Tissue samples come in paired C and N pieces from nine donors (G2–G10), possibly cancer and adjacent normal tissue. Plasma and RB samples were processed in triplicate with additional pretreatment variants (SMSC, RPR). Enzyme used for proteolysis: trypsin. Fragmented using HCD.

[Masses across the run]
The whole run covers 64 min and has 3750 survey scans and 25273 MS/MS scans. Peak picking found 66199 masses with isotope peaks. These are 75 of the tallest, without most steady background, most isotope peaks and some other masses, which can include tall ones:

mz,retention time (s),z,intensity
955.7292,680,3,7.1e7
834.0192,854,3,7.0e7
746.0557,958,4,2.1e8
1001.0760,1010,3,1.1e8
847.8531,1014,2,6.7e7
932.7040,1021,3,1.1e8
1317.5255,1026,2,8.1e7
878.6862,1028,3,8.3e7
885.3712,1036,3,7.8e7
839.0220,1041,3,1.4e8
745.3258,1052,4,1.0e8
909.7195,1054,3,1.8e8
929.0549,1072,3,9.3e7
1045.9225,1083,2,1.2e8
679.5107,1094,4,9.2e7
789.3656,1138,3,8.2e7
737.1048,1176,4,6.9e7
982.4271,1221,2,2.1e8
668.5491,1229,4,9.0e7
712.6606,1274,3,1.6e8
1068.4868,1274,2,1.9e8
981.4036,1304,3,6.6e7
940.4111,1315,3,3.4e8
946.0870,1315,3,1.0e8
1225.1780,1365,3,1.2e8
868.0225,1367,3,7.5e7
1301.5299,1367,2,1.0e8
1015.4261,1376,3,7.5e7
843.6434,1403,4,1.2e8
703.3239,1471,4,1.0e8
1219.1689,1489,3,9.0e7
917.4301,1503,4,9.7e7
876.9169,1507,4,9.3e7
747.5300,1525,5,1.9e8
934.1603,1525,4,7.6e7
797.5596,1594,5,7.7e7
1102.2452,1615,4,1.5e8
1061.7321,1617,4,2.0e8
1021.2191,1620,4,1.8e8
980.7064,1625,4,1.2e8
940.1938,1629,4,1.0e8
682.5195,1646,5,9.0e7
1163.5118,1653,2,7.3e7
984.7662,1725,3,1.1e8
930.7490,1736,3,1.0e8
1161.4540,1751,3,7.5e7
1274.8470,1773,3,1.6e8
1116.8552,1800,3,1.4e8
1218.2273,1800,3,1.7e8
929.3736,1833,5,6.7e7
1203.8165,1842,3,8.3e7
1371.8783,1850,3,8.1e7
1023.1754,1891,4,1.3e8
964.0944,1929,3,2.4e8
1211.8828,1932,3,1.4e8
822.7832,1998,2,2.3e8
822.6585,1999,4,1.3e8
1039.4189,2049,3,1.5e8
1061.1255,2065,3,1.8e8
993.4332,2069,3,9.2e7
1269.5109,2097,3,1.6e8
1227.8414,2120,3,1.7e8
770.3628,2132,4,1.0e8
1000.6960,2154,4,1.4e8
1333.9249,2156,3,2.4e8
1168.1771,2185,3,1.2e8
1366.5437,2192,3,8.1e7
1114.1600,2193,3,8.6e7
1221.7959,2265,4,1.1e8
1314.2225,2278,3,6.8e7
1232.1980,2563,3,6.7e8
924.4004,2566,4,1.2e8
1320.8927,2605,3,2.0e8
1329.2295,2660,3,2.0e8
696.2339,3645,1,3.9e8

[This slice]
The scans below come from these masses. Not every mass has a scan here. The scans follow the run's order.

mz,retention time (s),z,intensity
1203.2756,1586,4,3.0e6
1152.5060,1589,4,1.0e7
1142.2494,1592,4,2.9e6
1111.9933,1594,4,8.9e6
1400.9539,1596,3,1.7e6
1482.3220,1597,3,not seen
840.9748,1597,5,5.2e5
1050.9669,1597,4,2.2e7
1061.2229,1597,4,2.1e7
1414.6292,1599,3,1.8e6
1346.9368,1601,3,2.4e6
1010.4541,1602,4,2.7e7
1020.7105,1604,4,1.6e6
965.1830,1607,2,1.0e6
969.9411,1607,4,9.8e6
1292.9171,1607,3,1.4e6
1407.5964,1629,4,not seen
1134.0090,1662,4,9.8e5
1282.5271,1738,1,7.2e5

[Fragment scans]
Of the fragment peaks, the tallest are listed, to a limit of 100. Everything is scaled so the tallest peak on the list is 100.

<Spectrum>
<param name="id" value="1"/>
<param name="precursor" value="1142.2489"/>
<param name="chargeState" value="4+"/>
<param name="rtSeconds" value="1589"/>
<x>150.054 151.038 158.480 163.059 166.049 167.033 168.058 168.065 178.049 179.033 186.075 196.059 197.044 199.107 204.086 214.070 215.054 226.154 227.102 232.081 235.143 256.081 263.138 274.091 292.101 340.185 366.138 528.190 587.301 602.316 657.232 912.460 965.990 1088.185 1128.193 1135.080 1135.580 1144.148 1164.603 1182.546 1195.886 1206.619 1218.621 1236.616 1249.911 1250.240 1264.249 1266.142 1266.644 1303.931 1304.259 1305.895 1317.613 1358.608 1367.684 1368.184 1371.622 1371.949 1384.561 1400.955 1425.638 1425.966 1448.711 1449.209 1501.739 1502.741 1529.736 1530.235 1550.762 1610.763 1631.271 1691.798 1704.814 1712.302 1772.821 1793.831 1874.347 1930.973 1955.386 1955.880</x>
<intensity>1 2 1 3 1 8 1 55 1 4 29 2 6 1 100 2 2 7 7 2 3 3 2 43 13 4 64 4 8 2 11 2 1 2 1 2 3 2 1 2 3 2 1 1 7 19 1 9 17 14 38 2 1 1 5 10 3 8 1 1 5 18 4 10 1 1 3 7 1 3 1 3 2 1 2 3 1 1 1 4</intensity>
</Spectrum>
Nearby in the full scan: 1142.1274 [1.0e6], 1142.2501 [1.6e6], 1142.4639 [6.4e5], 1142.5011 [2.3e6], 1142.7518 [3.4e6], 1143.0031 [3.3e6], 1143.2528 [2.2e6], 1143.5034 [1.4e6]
Shortlist: {"VYPELPKPSISSN(HexNAc4Hex7NeuAc1)NSKPVEDK": "90%"}
Fragment ions: 204.086 is ox HexNAc, 366.138 is ox HexHexNAc, 168.065 is ox HexNAc-2H2O, 274.091 is ox NeuAc-H2O, 186.075 is ox HexNAc-H2O, 1266.644 is Y1^2 M+1, 292.101 is ox NeuAc, 657.232 is ox HexHexNAcNeuAc, 1449.209 is Y3^2 M+1, 1368.184 is Y2^2 M+1, 1266.142 is Y1^2, 587.301 is y(5), 1530.235 is Y4^2 M+1, 227.102 is internal-PE, 226.154 is internal-PK, 1367.684 is Y2^2, 340.185 is internal-PEL, 1448.711 is Y3^2, 528.190 is ox Hex2HexNAc, 235.143 is a(2), 1529.736 is Y4^2, 1610.763 is Y5^2, 263.138 is b(2), 602.316 is b(5), 1164.603 is Y0^2, 199.107 is internal-PE-CO, 1502.741 is y(14) M+1, 1501.739 is y(14)

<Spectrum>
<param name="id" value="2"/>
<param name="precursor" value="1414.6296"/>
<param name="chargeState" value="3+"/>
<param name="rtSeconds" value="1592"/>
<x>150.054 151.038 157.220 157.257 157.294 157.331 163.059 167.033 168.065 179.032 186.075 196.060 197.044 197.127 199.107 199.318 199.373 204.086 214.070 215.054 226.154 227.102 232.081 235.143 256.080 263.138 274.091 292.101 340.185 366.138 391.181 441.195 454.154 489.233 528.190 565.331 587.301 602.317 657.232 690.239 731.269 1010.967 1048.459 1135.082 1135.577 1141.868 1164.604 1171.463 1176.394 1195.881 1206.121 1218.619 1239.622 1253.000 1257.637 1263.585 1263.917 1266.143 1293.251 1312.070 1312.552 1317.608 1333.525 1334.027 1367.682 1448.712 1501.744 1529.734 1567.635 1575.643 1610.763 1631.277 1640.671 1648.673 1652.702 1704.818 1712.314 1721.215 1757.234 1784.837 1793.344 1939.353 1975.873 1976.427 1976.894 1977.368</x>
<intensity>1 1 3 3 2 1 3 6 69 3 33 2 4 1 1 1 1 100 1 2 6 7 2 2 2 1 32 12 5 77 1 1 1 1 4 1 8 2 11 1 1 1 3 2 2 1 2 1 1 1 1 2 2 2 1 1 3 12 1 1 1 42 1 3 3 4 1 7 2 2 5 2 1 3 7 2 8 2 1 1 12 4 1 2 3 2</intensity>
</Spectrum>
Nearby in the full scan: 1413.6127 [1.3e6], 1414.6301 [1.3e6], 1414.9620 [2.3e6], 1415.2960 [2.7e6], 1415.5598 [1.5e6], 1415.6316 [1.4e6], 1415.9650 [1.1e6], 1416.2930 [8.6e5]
Shortlist: {"VYPELPKPSISSN(HexNAc4Hex5NeuAc1)NSKPVEDK": "90%"}
Fragment ions: 204.086 is ox HexNAc, 366.138 is ox HexHexNAc, 168.065 is ox HexNAc-2H2O, 186.075 is ox HexNAc-H2O, 274.091 is ox NeuAc-H2O, 292.101 is ox NeuAc, 1266.143 is Y1^2, 657.232 is ox HexHexNAcNeuAc, 587.301 is y(5), 1529.734 is Y4^2, 227.102 is internal-PE, 226.154 is internal-PK, 340.185 is internal-PEL, 1610.763 is Y5^2, 1448.712 is Y3^2, 528.190 is ox Hex2HexNAc, 1367.682 is Y2^2, 235.143 is a(2), 602.317 is b(5), 1164.604 is Y0^2, 1501.744 is y(14), 199.107 is internal-PE-CO, 489.233 is b(4), 263.138 is b(2), 565.331 is internal-PELPK, 441.195 is internal-PVED, 197.127 is internal-PV, 391.181 is y(3)

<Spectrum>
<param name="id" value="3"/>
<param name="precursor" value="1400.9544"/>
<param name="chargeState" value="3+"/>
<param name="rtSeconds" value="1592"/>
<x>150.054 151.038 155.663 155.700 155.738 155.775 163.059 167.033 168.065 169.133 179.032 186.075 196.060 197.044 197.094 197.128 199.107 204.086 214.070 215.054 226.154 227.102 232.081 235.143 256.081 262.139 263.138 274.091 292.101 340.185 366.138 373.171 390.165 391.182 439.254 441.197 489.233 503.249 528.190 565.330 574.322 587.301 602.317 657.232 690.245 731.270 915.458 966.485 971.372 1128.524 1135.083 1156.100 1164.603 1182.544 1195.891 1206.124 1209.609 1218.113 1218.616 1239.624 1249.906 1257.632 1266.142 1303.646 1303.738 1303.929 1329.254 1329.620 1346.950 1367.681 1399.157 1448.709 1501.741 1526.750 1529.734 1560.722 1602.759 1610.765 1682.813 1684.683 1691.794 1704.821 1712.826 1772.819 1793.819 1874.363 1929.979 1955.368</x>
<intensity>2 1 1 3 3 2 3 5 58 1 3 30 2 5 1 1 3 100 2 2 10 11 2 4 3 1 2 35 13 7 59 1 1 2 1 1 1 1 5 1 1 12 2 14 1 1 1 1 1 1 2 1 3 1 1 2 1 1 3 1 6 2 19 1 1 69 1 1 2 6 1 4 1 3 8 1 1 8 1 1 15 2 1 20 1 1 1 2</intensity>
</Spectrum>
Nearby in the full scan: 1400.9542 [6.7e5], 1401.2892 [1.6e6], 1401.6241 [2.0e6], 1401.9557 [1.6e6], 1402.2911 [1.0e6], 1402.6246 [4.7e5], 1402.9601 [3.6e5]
Shortlist: {"VYPELPKPSISSN(HexNAc3Hex6NeuAc1)NSKPVEDK": "90%"}
Fragment ions: 204.086 is ox HexNAc, 366.138 is ox HexHexNAc, 168.065 is ox HexNAc-2H2O, 274.091 is ox NeuAc-H2O, 186.075 is ox HexNAc-H2O, 1266.142 is Y1^2, 657.232 is ox HexHexNAcNeuAc, 292.101 is ox NeuAc, 587.301 is y(5), 227.102 is internal-PE, 226.154 is internal-PK, 1529.734 is Y4^2, 1610.765 is Y5^2, 340.185 is internal-PEL, 1367.681 is Y2^2, 528.190 is ox Hex2HexNAc, 1448.709 is Y3^2, 235.143 is a(2), 1164.603 is Y0^2, 199.107 is internal-PE-CO, 263.138 is b(2), 602.317 is b(5), 391.182 is y(3), 489.233 is b(4), 373.171 is y(3)-H2O, 565.330 is internal-PELPK, 441.197 is internal-PVED, 1501.741 is y(14), 262.139 is y(2), 169.133 is internal-PV-CO, 503.249 is internal-YPEL, 197.128 is internal-PV, 390.165 is internal-YPE, 574.322 is a(5)

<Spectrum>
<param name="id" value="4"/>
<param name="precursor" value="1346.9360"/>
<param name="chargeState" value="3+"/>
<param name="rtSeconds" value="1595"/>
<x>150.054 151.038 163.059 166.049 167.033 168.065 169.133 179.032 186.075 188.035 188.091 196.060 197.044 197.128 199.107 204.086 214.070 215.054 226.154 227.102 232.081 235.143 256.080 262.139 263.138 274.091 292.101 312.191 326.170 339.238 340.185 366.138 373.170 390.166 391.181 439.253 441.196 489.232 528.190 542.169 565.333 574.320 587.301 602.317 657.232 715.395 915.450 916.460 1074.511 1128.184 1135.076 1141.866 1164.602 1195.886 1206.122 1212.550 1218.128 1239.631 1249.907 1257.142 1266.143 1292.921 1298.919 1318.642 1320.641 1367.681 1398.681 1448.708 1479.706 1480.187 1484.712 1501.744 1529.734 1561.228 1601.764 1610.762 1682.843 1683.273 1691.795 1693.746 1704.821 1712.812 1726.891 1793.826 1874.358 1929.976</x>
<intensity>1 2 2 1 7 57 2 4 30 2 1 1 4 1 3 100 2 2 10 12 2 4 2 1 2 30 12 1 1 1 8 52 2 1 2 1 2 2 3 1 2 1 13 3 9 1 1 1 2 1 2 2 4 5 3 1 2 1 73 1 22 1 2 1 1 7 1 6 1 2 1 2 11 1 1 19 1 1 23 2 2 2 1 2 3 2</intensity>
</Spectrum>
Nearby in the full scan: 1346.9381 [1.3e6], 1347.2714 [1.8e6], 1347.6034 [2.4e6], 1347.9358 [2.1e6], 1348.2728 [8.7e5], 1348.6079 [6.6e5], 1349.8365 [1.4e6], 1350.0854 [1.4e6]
Shortlist: {"VYPELPKPSISSN(HexNAc3Hex5NeuAc1)NSKPVEDK": "90%"}
Fragment ions: 204.086 is ox HexNAc, 168.065 is ox HexNAc-2H2O, 366.138 is ox HexHexNAc, 186.075 is ox HexNAc-H2O, 274.091 is ox NeuAc-H2O, 1266.143 is Y1^2, 1610.762 is Y5^2, 587.301 is y(5), 227.102 is internal-PE, 292.101 is ox NeuAc, 1529.734 is Y4^2, 226.154 is internal-PK, 657.232 is ox HexHexNAcNeuAc, 340.185 is internal-PEL, 1367.681 is Y2^2, 1448.708 is Y3^2, 235.143 is a(2), 1164.602 is Y0^2, 528.190 is ox Hex2HexNAc, 199.107 is internal-PE-CO, 602.317 is b(5), 263.138 is b(2), 1501.744 is y(14), 373.170 is y(3)-H2O, 489.232 is b(4), 441.196 is internal-PVED, 565.333 is internal-PELPK, 391.181 is y(3), 169.133 is internal-PV-CO, 262.139 is y(2), 1726.891 is y(16), 197.128 is internal-PV, 326.170 is internal-PVE, 339.238 is internal-LPK, 390.166 is internal-YPE, 574.320 is a(5), 1484.712 is y(14)-NH3, 715.395 is y(6)

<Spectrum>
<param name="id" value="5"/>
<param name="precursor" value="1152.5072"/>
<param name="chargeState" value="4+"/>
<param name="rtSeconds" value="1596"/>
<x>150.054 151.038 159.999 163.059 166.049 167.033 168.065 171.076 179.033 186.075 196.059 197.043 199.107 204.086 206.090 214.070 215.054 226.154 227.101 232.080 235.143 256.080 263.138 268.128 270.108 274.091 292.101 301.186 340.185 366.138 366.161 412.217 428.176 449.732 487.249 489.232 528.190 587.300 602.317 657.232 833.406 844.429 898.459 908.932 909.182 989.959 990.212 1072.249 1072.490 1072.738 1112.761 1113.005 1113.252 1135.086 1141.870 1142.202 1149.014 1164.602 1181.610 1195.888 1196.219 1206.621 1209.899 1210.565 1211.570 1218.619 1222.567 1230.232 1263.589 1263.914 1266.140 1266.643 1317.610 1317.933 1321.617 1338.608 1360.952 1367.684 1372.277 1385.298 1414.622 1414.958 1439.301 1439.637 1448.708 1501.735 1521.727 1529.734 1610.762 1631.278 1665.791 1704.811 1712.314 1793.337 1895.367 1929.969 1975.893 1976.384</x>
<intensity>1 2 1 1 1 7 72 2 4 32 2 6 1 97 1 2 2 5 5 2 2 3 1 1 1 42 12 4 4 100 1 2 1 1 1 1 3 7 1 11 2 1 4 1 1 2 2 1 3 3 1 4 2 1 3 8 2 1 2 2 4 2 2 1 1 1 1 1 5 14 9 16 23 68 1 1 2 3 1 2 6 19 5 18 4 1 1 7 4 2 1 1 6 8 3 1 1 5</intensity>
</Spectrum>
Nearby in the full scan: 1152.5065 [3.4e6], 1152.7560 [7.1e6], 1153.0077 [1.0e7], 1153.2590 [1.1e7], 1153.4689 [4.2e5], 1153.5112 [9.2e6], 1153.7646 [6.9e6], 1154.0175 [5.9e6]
Shortlist: {"VYPELPKPSISSN(HexNAc5Hex6NeuAc1)NSKPVEDK": "90%"}
Fragment ions: 366.138 is ox HexHexNAc, 204.086 is ox HexNAc, 168.065 is ox HexNAc-2H2O, 274.091 is ox NeuAc-H2O, 186.075 is ox HexNAc-H2O, 1266.643 is Y1^2 M+1, 292.101 is ox NeuAc, 657.232 is ox HexHexNAcNeuAc, 1266.140 is Y1^2, 1529.734 is Y4^2, 587.300 is y(5), 226.154 is internal-PK, 227.101 is internal-PE, 898.459 is y(8)-H2O, 1610.762 is Y5^2, 1448.708 is Y3^2, 340.185 is internal-PEL, 1367.684 is Y2^2, 528.190 is ox Hex2HexNAc, 235.143 is a(2), 263.138 is b(2), 199.107 is internal-PE-CO, 1164.602 is Y0^2, 844.429 is Y1^3, 602.317 is b(5), 449.732 is y(8)-H2O^2, 1501.735 is y(14), 489.232 is b(4)

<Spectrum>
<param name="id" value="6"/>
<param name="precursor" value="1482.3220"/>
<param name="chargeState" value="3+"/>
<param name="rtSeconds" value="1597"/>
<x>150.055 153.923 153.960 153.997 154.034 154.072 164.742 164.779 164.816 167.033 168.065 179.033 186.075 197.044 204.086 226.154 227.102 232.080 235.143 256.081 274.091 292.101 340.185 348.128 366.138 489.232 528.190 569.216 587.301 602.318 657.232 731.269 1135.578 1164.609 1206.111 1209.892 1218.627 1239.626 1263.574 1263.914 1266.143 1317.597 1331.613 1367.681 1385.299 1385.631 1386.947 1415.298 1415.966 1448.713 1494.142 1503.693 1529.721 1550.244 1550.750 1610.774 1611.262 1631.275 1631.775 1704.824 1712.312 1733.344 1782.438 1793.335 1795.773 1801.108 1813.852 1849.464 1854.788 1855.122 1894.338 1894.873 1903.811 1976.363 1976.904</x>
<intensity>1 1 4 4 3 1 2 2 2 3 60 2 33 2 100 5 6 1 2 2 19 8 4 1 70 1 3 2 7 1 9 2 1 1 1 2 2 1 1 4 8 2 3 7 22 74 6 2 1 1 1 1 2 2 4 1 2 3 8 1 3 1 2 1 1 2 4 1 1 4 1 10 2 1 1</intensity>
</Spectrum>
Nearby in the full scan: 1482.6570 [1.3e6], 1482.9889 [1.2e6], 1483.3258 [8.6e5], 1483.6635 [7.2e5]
Shortlist: unknown

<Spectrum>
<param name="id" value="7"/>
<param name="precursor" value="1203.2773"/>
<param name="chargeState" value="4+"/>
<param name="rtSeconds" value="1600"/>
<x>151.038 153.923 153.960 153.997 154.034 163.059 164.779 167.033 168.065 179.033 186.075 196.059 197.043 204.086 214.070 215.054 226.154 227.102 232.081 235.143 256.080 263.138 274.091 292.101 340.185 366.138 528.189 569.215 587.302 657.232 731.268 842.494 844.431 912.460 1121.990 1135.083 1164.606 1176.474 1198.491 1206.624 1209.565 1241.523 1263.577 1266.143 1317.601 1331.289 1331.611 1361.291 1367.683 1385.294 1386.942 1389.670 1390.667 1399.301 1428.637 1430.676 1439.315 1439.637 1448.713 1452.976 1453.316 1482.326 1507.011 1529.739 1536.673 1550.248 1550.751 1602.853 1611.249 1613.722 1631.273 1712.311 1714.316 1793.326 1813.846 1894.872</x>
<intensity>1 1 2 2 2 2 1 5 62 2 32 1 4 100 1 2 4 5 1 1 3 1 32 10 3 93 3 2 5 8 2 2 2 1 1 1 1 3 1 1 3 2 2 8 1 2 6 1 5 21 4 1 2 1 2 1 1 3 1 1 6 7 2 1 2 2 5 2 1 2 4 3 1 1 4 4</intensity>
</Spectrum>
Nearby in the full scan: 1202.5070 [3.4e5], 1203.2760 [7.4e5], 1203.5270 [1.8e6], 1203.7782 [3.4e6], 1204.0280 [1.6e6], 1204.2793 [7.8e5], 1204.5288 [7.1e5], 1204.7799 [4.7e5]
Shortlist: no reliable match

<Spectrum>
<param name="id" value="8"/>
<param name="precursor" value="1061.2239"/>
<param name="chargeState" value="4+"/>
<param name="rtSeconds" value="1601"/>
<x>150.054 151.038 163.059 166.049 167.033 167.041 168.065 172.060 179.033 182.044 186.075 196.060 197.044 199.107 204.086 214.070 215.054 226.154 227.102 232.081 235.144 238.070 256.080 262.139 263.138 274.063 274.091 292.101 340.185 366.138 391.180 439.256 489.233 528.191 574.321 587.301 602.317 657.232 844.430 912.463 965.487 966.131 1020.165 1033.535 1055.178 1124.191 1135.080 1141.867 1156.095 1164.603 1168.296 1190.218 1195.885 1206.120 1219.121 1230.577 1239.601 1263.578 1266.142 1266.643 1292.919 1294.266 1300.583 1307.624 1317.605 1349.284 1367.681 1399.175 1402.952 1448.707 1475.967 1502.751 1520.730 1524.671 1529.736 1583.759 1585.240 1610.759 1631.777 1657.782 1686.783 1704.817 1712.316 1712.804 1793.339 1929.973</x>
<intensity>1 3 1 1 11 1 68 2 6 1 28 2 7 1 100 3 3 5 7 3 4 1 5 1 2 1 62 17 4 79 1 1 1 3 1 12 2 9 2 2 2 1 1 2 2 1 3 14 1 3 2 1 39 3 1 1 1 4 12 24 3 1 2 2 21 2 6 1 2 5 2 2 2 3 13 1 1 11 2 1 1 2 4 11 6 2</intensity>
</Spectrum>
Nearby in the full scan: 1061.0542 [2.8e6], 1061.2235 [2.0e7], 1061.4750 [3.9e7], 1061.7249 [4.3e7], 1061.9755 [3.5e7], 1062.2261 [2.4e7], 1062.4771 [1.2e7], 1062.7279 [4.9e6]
Shortlist: {"VYPELPKPSISSN(HexNAc4Hex5NeuAc1)NSKPVEDK": "90%"}
Fragment ions: 204.086 is ox HexNAc, 366.138 is ox HexHexNAc, 168.065 is ox HexNAc-2H2O, 274.091 is ox NeuAc-H2O, 186.075 is ox HexNAc-H2O, 1266.643 is Y1^2 M+1, 292.101 is ox NeuAc, 1529.736 is Y4^2, 1266.142 is Y1^2, 587.301 is y(5), 1610.759 is Y5^2, 657.232 is ox HexHexNAcNeuAc, 227.102 is internal-PE, 1367.681 is Y2^2, 226.154 is internal-PK, 1448.707 is Y3^2, 340.185 is internal-PEL, 235.144 is a(2), 1164.603 is Y0^2, 528.191 is ox Hex2HexNAc, 844.430 is Y1^3, 263.138 is b(2), 1033.535 is y(19)^2, 602.317 is b(5), 489.233 is b(4), 262.139 is y(2), 574.321 is a(5), 199.107 is internal-PE-CO, 391.180 is y(3), 1020.165 is Y4^3, 966.131 is Y3^3

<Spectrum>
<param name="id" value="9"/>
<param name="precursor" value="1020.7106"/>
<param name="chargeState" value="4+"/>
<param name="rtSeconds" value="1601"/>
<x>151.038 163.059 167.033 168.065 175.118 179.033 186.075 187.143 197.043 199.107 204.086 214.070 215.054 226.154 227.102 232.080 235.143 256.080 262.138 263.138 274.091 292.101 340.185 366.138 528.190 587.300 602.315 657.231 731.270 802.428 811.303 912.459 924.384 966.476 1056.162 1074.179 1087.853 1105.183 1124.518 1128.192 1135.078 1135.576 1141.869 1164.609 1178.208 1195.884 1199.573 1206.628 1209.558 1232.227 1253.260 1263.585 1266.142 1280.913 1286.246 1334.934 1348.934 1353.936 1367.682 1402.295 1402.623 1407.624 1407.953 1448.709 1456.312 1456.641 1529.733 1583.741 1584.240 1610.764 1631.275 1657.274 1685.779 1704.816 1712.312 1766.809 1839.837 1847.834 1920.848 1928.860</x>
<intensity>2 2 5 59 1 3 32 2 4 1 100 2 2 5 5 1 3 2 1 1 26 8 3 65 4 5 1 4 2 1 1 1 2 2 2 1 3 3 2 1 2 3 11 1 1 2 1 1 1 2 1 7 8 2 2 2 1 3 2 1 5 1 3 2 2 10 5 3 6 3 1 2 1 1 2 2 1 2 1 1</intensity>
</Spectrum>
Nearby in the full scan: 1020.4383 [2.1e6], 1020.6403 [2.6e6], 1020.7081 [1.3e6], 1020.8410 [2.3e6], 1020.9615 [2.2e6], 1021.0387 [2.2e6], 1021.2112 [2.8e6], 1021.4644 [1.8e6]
Shortlist: {"VYPELPKPSISSN(HexNAc4Hex4NeuAc1)NSKPVEDK": "90%"}
Fragment ions: 204.086 is ox HexNAc, 366.138 is ox HexHexNAc, 168.065 is ox HexNAc-2H2O, 186.075 is ox HexNAc-H2O, 274.091 is ox NeuAc-H2O, 1266.142 is Y1^2, 292.101 is ox NeuAc, 587.300 is y(5), 226.154 is internal-PK, 227.102 is internal-PE, 1529.733 is Y4^2, 657.231 is ox HexHexNAcNeuAc, 528.190 is ox Hex2HexNAc, 235.143 is a(2), 340.185 is internal-PEL, 1610.764 is Y5^2, 1448.709 is Y3^2, 1367.682 is Y2^2, 263.138 is b(2), 1164.609 is Y0^2, 602.315 is b(5), 802.428 is y(7), 262.138 is y(2), 1074.179 is Y5^3, 199.107 is internal-PE-CO

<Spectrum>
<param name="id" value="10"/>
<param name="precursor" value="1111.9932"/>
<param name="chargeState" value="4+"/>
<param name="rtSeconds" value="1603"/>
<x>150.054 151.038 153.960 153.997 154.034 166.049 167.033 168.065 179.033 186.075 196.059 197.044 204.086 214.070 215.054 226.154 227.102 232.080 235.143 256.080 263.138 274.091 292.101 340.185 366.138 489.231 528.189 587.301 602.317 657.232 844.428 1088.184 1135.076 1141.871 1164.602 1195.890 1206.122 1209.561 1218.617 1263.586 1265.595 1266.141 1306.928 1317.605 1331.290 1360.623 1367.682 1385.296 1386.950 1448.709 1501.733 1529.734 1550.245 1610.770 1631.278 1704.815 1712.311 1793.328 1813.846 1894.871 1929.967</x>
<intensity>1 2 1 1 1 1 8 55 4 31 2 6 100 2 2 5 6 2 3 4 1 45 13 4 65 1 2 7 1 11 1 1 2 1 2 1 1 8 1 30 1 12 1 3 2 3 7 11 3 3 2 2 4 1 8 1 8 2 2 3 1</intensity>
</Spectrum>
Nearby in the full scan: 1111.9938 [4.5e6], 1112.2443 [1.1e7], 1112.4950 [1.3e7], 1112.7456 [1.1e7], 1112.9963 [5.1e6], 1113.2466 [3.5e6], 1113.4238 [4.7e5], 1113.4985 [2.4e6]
Shortlist: {"VYPELPKPSISSN(HexNAc5Hex5NeuAc1)NSKPVEDK": "90%"}
Fragment ions: 204.086 is ox HexNAc, 366.138 is ox HexHexNAc, 168.065 is ox HexNAc-2H2O, 274.091 is ox NeuAc-H2O, 186.075 is ox HexNAc-H2O, 292.101 is ox NeuAc, 1266.141 is Y1^2, 657.232 is ox HexHexNAcNeuAc, 1367.682 is Y2^2, 587.301 is y(5), 227.102 is internal-PE, 226.154 is internal-PK, 340.185 is internal-PEL, 1448.709 is Y3^2, 235.143 is a(2), 1529.734 is Y4^2, 528.189 is ox Hex2HexNAc, 1164.602 is Y0^2, 1501.733 is y(14), 263.138 is b(2), 1610.770 is Y5^2, 602.317 is b(5), 844.428 is Y1^3, 489.231 is b(4)

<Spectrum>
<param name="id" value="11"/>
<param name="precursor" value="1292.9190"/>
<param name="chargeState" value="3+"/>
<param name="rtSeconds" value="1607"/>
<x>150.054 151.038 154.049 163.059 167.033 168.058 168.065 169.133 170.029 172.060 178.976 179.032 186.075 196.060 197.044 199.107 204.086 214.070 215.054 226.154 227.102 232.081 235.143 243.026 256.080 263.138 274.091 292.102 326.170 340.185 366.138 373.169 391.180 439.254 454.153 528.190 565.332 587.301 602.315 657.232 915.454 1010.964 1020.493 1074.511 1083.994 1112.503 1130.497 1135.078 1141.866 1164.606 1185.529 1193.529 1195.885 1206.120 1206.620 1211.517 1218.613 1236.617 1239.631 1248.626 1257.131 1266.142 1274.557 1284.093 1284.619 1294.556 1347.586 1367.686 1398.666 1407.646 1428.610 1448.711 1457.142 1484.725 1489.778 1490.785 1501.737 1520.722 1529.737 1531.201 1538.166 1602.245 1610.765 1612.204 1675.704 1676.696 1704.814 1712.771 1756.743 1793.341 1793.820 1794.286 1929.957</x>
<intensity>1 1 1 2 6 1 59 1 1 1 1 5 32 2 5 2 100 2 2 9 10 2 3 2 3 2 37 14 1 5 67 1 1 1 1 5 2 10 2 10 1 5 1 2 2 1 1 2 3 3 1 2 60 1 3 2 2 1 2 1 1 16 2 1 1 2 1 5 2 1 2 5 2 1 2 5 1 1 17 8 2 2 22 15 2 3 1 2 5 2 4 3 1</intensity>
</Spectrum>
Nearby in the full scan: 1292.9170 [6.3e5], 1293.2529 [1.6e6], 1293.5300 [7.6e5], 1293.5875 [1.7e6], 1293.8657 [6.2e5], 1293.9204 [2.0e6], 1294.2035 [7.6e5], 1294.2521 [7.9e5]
Shortlist: {"VYPELPKPSISSN(HexNAc3Hex4NeuAc1)NSKPVEDK": "90%"}
Fragment ions: 204.086 is ox HexNAc, 366.138 is ox HexHexNAc, 168.065 is ox HexNAc-2H2O, 274.091 is ox NeuAc-H2O, 186.075 is ox HexNAc-H2O, 1610.765 is Y5^2, 1529.737 is Y4^2, 1266.142 is Y1^2, 292.102 is ox NeuAc, 657.232 is ox HexHexNAcNeuAc, 227.102 is internal-PE, 587.301 is y(5), 226.154 is internal-PK, 340.185 is internal-PEL, 1448.711 is Y3^2, 1367.686 is Y2^2, 528.190 is ox Hex2HexNAc, 1164.606 is Y0^2, 235.143 is a(2), 199.107 is internal-PE-CO, 602.315 is b(5), 565.332 is internal-PELPK, 263.138 is b(2), 373.169 is y(3)-H2O, 1501.737 is y(14), 391.180 is y(3), 326.170 is internal-PVE, 1484.725 is y(14)-NH3

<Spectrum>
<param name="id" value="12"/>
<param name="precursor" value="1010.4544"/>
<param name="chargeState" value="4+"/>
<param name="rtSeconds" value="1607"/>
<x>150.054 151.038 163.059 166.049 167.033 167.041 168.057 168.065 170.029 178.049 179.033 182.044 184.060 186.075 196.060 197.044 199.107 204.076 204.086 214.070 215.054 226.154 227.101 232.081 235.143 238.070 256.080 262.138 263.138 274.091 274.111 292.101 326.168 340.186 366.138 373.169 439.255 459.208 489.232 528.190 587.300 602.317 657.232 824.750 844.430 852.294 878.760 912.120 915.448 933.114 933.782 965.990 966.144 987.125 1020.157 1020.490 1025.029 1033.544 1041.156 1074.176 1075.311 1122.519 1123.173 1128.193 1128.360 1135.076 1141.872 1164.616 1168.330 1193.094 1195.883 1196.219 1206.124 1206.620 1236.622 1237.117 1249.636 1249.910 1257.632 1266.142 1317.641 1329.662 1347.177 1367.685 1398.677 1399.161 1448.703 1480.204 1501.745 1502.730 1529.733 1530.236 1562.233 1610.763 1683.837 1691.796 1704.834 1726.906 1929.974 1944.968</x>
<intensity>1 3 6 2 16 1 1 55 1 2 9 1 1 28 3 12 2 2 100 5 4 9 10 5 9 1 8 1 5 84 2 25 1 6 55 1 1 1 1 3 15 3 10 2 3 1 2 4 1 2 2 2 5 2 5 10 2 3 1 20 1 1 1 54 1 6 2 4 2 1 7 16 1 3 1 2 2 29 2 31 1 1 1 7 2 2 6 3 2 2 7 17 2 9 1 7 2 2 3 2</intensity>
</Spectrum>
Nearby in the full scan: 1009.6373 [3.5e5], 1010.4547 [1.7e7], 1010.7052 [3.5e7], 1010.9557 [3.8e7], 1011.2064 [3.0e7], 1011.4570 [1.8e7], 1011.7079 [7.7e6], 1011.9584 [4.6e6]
Shortlist: {"VYPELPKPSISSN(HexNAc3Hex5NeuAc1)NSKPVEDK": "90%"}
Fragment ions: 204.086 is ox HexNAc, 274.091 is ox NeuAc-H2O, 168.065 is ox HexNAc-2H2O, 366.138 is ox HexHexNAc, 1266.142 is Y1^2, 186.075 is ox HexNAc-H2O, 292.101 is ox NeuAc, 1074.176 is Y5^3, 1530.236 is Y4^2 M+1, 587.300 is y(5), 657.232 is ox HexHexNAcNeuAc, 1020.490 is Y4^3 M+1, 227.101 is internal-PE, 226.154 is internal-PK, 235.143 is a(2), 1610.763 is Y5^2, 1529.733 is Y4^2, 1367.685 is Y2^2, 1448.703 is Y3^2, 340.186 is internal-PEL, 263.138 is b(2), 966.144 is Y3^3, 1020.157 is Y4^3, 912.120 is Y2^3, 528.190 is ox Hex2HexNAc, 844.430 is Y1^3, 1033.544 is y(19)^2, 602.317 is b(5), 1501.745 is y(14), 199.107 is internal-PE-CO, 1025.029 is b(19)-H2O^2, 489.232 is b(4), 373.169 is y(3)-H2O, 262.138 is y(2), 326.168 is internal-PVE

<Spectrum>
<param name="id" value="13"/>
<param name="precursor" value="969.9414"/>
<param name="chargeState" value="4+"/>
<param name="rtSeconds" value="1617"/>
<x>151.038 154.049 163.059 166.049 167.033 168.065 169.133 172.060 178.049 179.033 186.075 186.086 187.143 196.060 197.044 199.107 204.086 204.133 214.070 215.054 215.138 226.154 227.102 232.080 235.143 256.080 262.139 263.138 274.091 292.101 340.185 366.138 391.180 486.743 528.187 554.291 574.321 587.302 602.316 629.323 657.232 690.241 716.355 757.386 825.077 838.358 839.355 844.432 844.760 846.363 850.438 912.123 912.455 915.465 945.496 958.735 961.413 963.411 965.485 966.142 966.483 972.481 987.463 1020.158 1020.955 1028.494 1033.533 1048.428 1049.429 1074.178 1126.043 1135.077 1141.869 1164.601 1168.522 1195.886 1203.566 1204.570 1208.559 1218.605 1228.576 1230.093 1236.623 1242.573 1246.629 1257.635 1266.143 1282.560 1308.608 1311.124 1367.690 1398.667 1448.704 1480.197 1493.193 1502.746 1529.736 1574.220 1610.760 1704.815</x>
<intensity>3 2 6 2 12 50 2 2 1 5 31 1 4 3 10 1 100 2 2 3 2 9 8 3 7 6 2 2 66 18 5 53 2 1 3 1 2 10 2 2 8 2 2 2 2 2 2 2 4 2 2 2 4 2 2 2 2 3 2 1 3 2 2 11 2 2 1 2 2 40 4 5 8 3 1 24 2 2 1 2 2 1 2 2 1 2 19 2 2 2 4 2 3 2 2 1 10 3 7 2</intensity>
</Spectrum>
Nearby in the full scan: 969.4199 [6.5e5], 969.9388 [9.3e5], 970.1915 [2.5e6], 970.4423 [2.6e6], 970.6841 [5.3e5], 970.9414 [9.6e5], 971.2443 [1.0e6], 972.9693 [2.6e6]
Shortlist: {"VYPELPKPSISSN(HexNAc3Hex4NeuAc1)NSKPVEDK": "90%"}
Fragment ions: 204.086 is ox HexNAc, 274.091 is ox NeuAc-H2O, 366.138 is ox HexHexNAc, 168.065 is ox HexNAc-2H2O, 1074.178 is Y5^3, 186.075 is ox HexNAc-H2O, 1266.143 is Y1^2, 292.101 is ox NeuAc, 1020.158 is Y4^3, 1529.736 is Y4^2, 587.302 is y(5), 226.154 is internal-PK, 227.102 is internal-PE, 657.232 is ox HexHexNAcNeuAc, 1610.760 is Y5^2, 235.143 is a(2), 340.185 is internal-PEL, 912.455 is Y2^3 M+1, 1367.690 is Y2^2, 844.760 is Y1^3 M+1, 966.483 is Y3^3 M+1, 528.187 is ox Hex2HexNAc, 1448.704 is Y3^2, 1164.601 is Y0^2, 263.138 is b(2), 844.432 is Y1^3, 602.316 is b(5), 262.139 is y(2), 1204.570 is y(11), 391.180 is y(3), 574.321 is a(5), 912.123 is Y2^3, 199.107 is internal-PE-CO, 1033.533 is y(19)^2, 966.142 is Y3^3

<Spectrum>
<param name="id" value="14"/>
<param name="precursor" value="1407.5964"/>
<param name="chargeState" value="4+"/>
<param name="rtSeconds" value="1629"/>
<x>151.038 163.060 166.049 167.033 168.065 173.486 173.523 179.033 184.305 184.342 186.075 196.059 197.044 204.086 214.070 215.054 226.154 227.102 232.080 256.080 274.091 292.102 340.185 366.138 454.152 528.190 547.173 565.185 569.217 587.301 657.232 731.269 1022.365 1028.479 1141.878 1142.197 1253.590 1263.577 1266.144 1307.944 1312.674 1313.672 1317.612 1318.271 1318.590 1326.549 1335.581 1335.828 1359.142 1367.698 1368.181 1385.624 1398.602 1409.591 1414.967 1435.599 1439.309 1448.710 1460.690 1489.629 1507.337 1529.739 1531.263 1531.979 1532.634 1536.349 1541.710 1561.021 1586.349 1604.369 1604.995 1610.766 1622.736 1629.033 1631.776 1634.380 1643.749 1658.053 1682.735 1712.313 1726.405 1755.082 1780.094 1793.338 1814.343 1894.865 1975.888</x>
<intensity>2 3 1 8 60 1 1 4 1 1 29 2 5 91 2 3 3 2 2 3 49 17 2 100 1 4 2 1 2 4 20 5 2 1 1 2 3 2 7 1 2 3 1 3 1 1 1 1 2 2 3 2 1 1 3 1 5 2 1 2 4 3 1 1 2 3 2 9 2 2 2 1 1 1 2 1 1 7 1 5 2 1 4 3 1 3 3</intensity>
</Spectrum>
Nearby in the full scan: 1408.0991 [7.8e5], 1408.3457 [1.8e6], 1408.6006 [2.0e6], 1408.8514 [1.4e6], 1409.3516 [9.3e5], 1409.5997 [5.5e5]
Shortlist: no reliable match

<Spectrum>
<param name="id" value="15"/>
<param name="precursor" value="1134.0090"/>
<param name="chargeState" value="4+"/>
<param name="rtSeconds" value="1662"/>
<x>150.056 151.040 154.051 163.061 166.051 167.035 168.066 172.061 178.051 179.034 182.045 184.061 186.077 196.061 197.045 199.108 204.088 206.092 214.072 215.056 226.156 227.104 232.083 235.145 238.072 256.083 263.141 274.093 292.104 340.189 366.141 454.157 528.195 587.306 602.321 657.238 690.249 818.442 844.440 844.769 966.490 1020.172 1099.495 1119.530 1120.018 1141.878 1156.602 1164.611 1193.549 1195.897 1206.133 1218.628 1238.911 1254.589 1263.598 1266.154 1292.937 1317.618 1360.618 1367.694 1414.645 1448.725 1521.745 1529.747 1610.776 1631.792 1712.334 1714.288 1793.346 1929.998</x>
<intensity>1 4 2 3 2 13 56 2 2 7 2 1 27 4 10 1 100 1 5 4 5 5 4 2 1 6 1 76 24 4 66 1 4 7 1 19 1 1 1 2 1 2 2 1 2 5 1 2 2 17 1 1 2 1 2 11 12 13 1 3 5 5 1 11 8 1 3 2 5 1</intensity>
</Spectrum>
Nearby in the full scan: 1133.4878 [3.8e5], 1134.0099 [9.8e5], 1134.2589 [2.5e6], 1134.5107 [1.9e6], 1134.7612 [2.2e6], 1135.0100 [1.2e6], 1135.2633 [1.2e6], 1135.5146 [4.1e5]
Shortlist: not identified

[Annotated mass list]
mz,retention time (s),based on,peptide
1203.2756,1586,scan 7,unlabelled
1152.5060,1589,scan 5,VYPELPKPSISSN(HexNAc5Hex6NeuAc1)NSKPVEDK
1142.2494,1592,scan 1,VYPELPKPSISSN(HexNAc4Hex7NeuAc1)NSKPVEDK
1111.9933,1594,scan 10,VYPELPKPSISSN(HexNAc5Hex5NeuAc1)NSKPVEDK
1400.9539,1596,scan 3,VYPELPKPSISSN(HexNAc3Hex6NeuAc1)NSKPVEDK
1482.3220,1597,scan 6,unlabelled
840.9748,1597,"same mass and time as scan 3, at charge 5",VYPELPKPSISSN(HexNAc3Hex6NeuAc1)NSKPVEDK
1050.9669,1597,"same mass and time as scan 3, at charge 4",VYPELPKPSISSN(HexNAc3Hex6NeuAc1)NSKPVEDK
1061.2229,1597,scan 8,VYPELPKPSISSN(HexNAc4Hex5NeuAc1)NSKPVEDK
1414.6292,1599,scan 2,VYPELPKPSISSN(HexNAc4Hex5NeuAc1)NSKPVEDK
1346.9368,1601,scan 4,VYPELPKPSISSN(HexNAc3Hex5NeuAc1)NSKPVEDK
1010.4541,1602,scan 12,VYPELPKPSISSN(HexNAc3Hex5NeuAc1)NSKPVEDK
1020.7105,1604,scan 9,VYPELPKPSISSN(HexNAc4Hex4NeuAc1)NSKPVEDK
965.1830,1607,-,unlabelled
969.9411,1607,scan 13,VYPELPKPSISSN(HexNAc3Hex4NeuAc1)NSKPVEDK
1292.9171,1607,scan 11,VYPELPKPSISSN(HexNAc3Hex4NeuAc1)NSKPVEDK
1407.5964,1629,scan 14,unlabelled
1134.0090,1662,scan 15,unlabelled
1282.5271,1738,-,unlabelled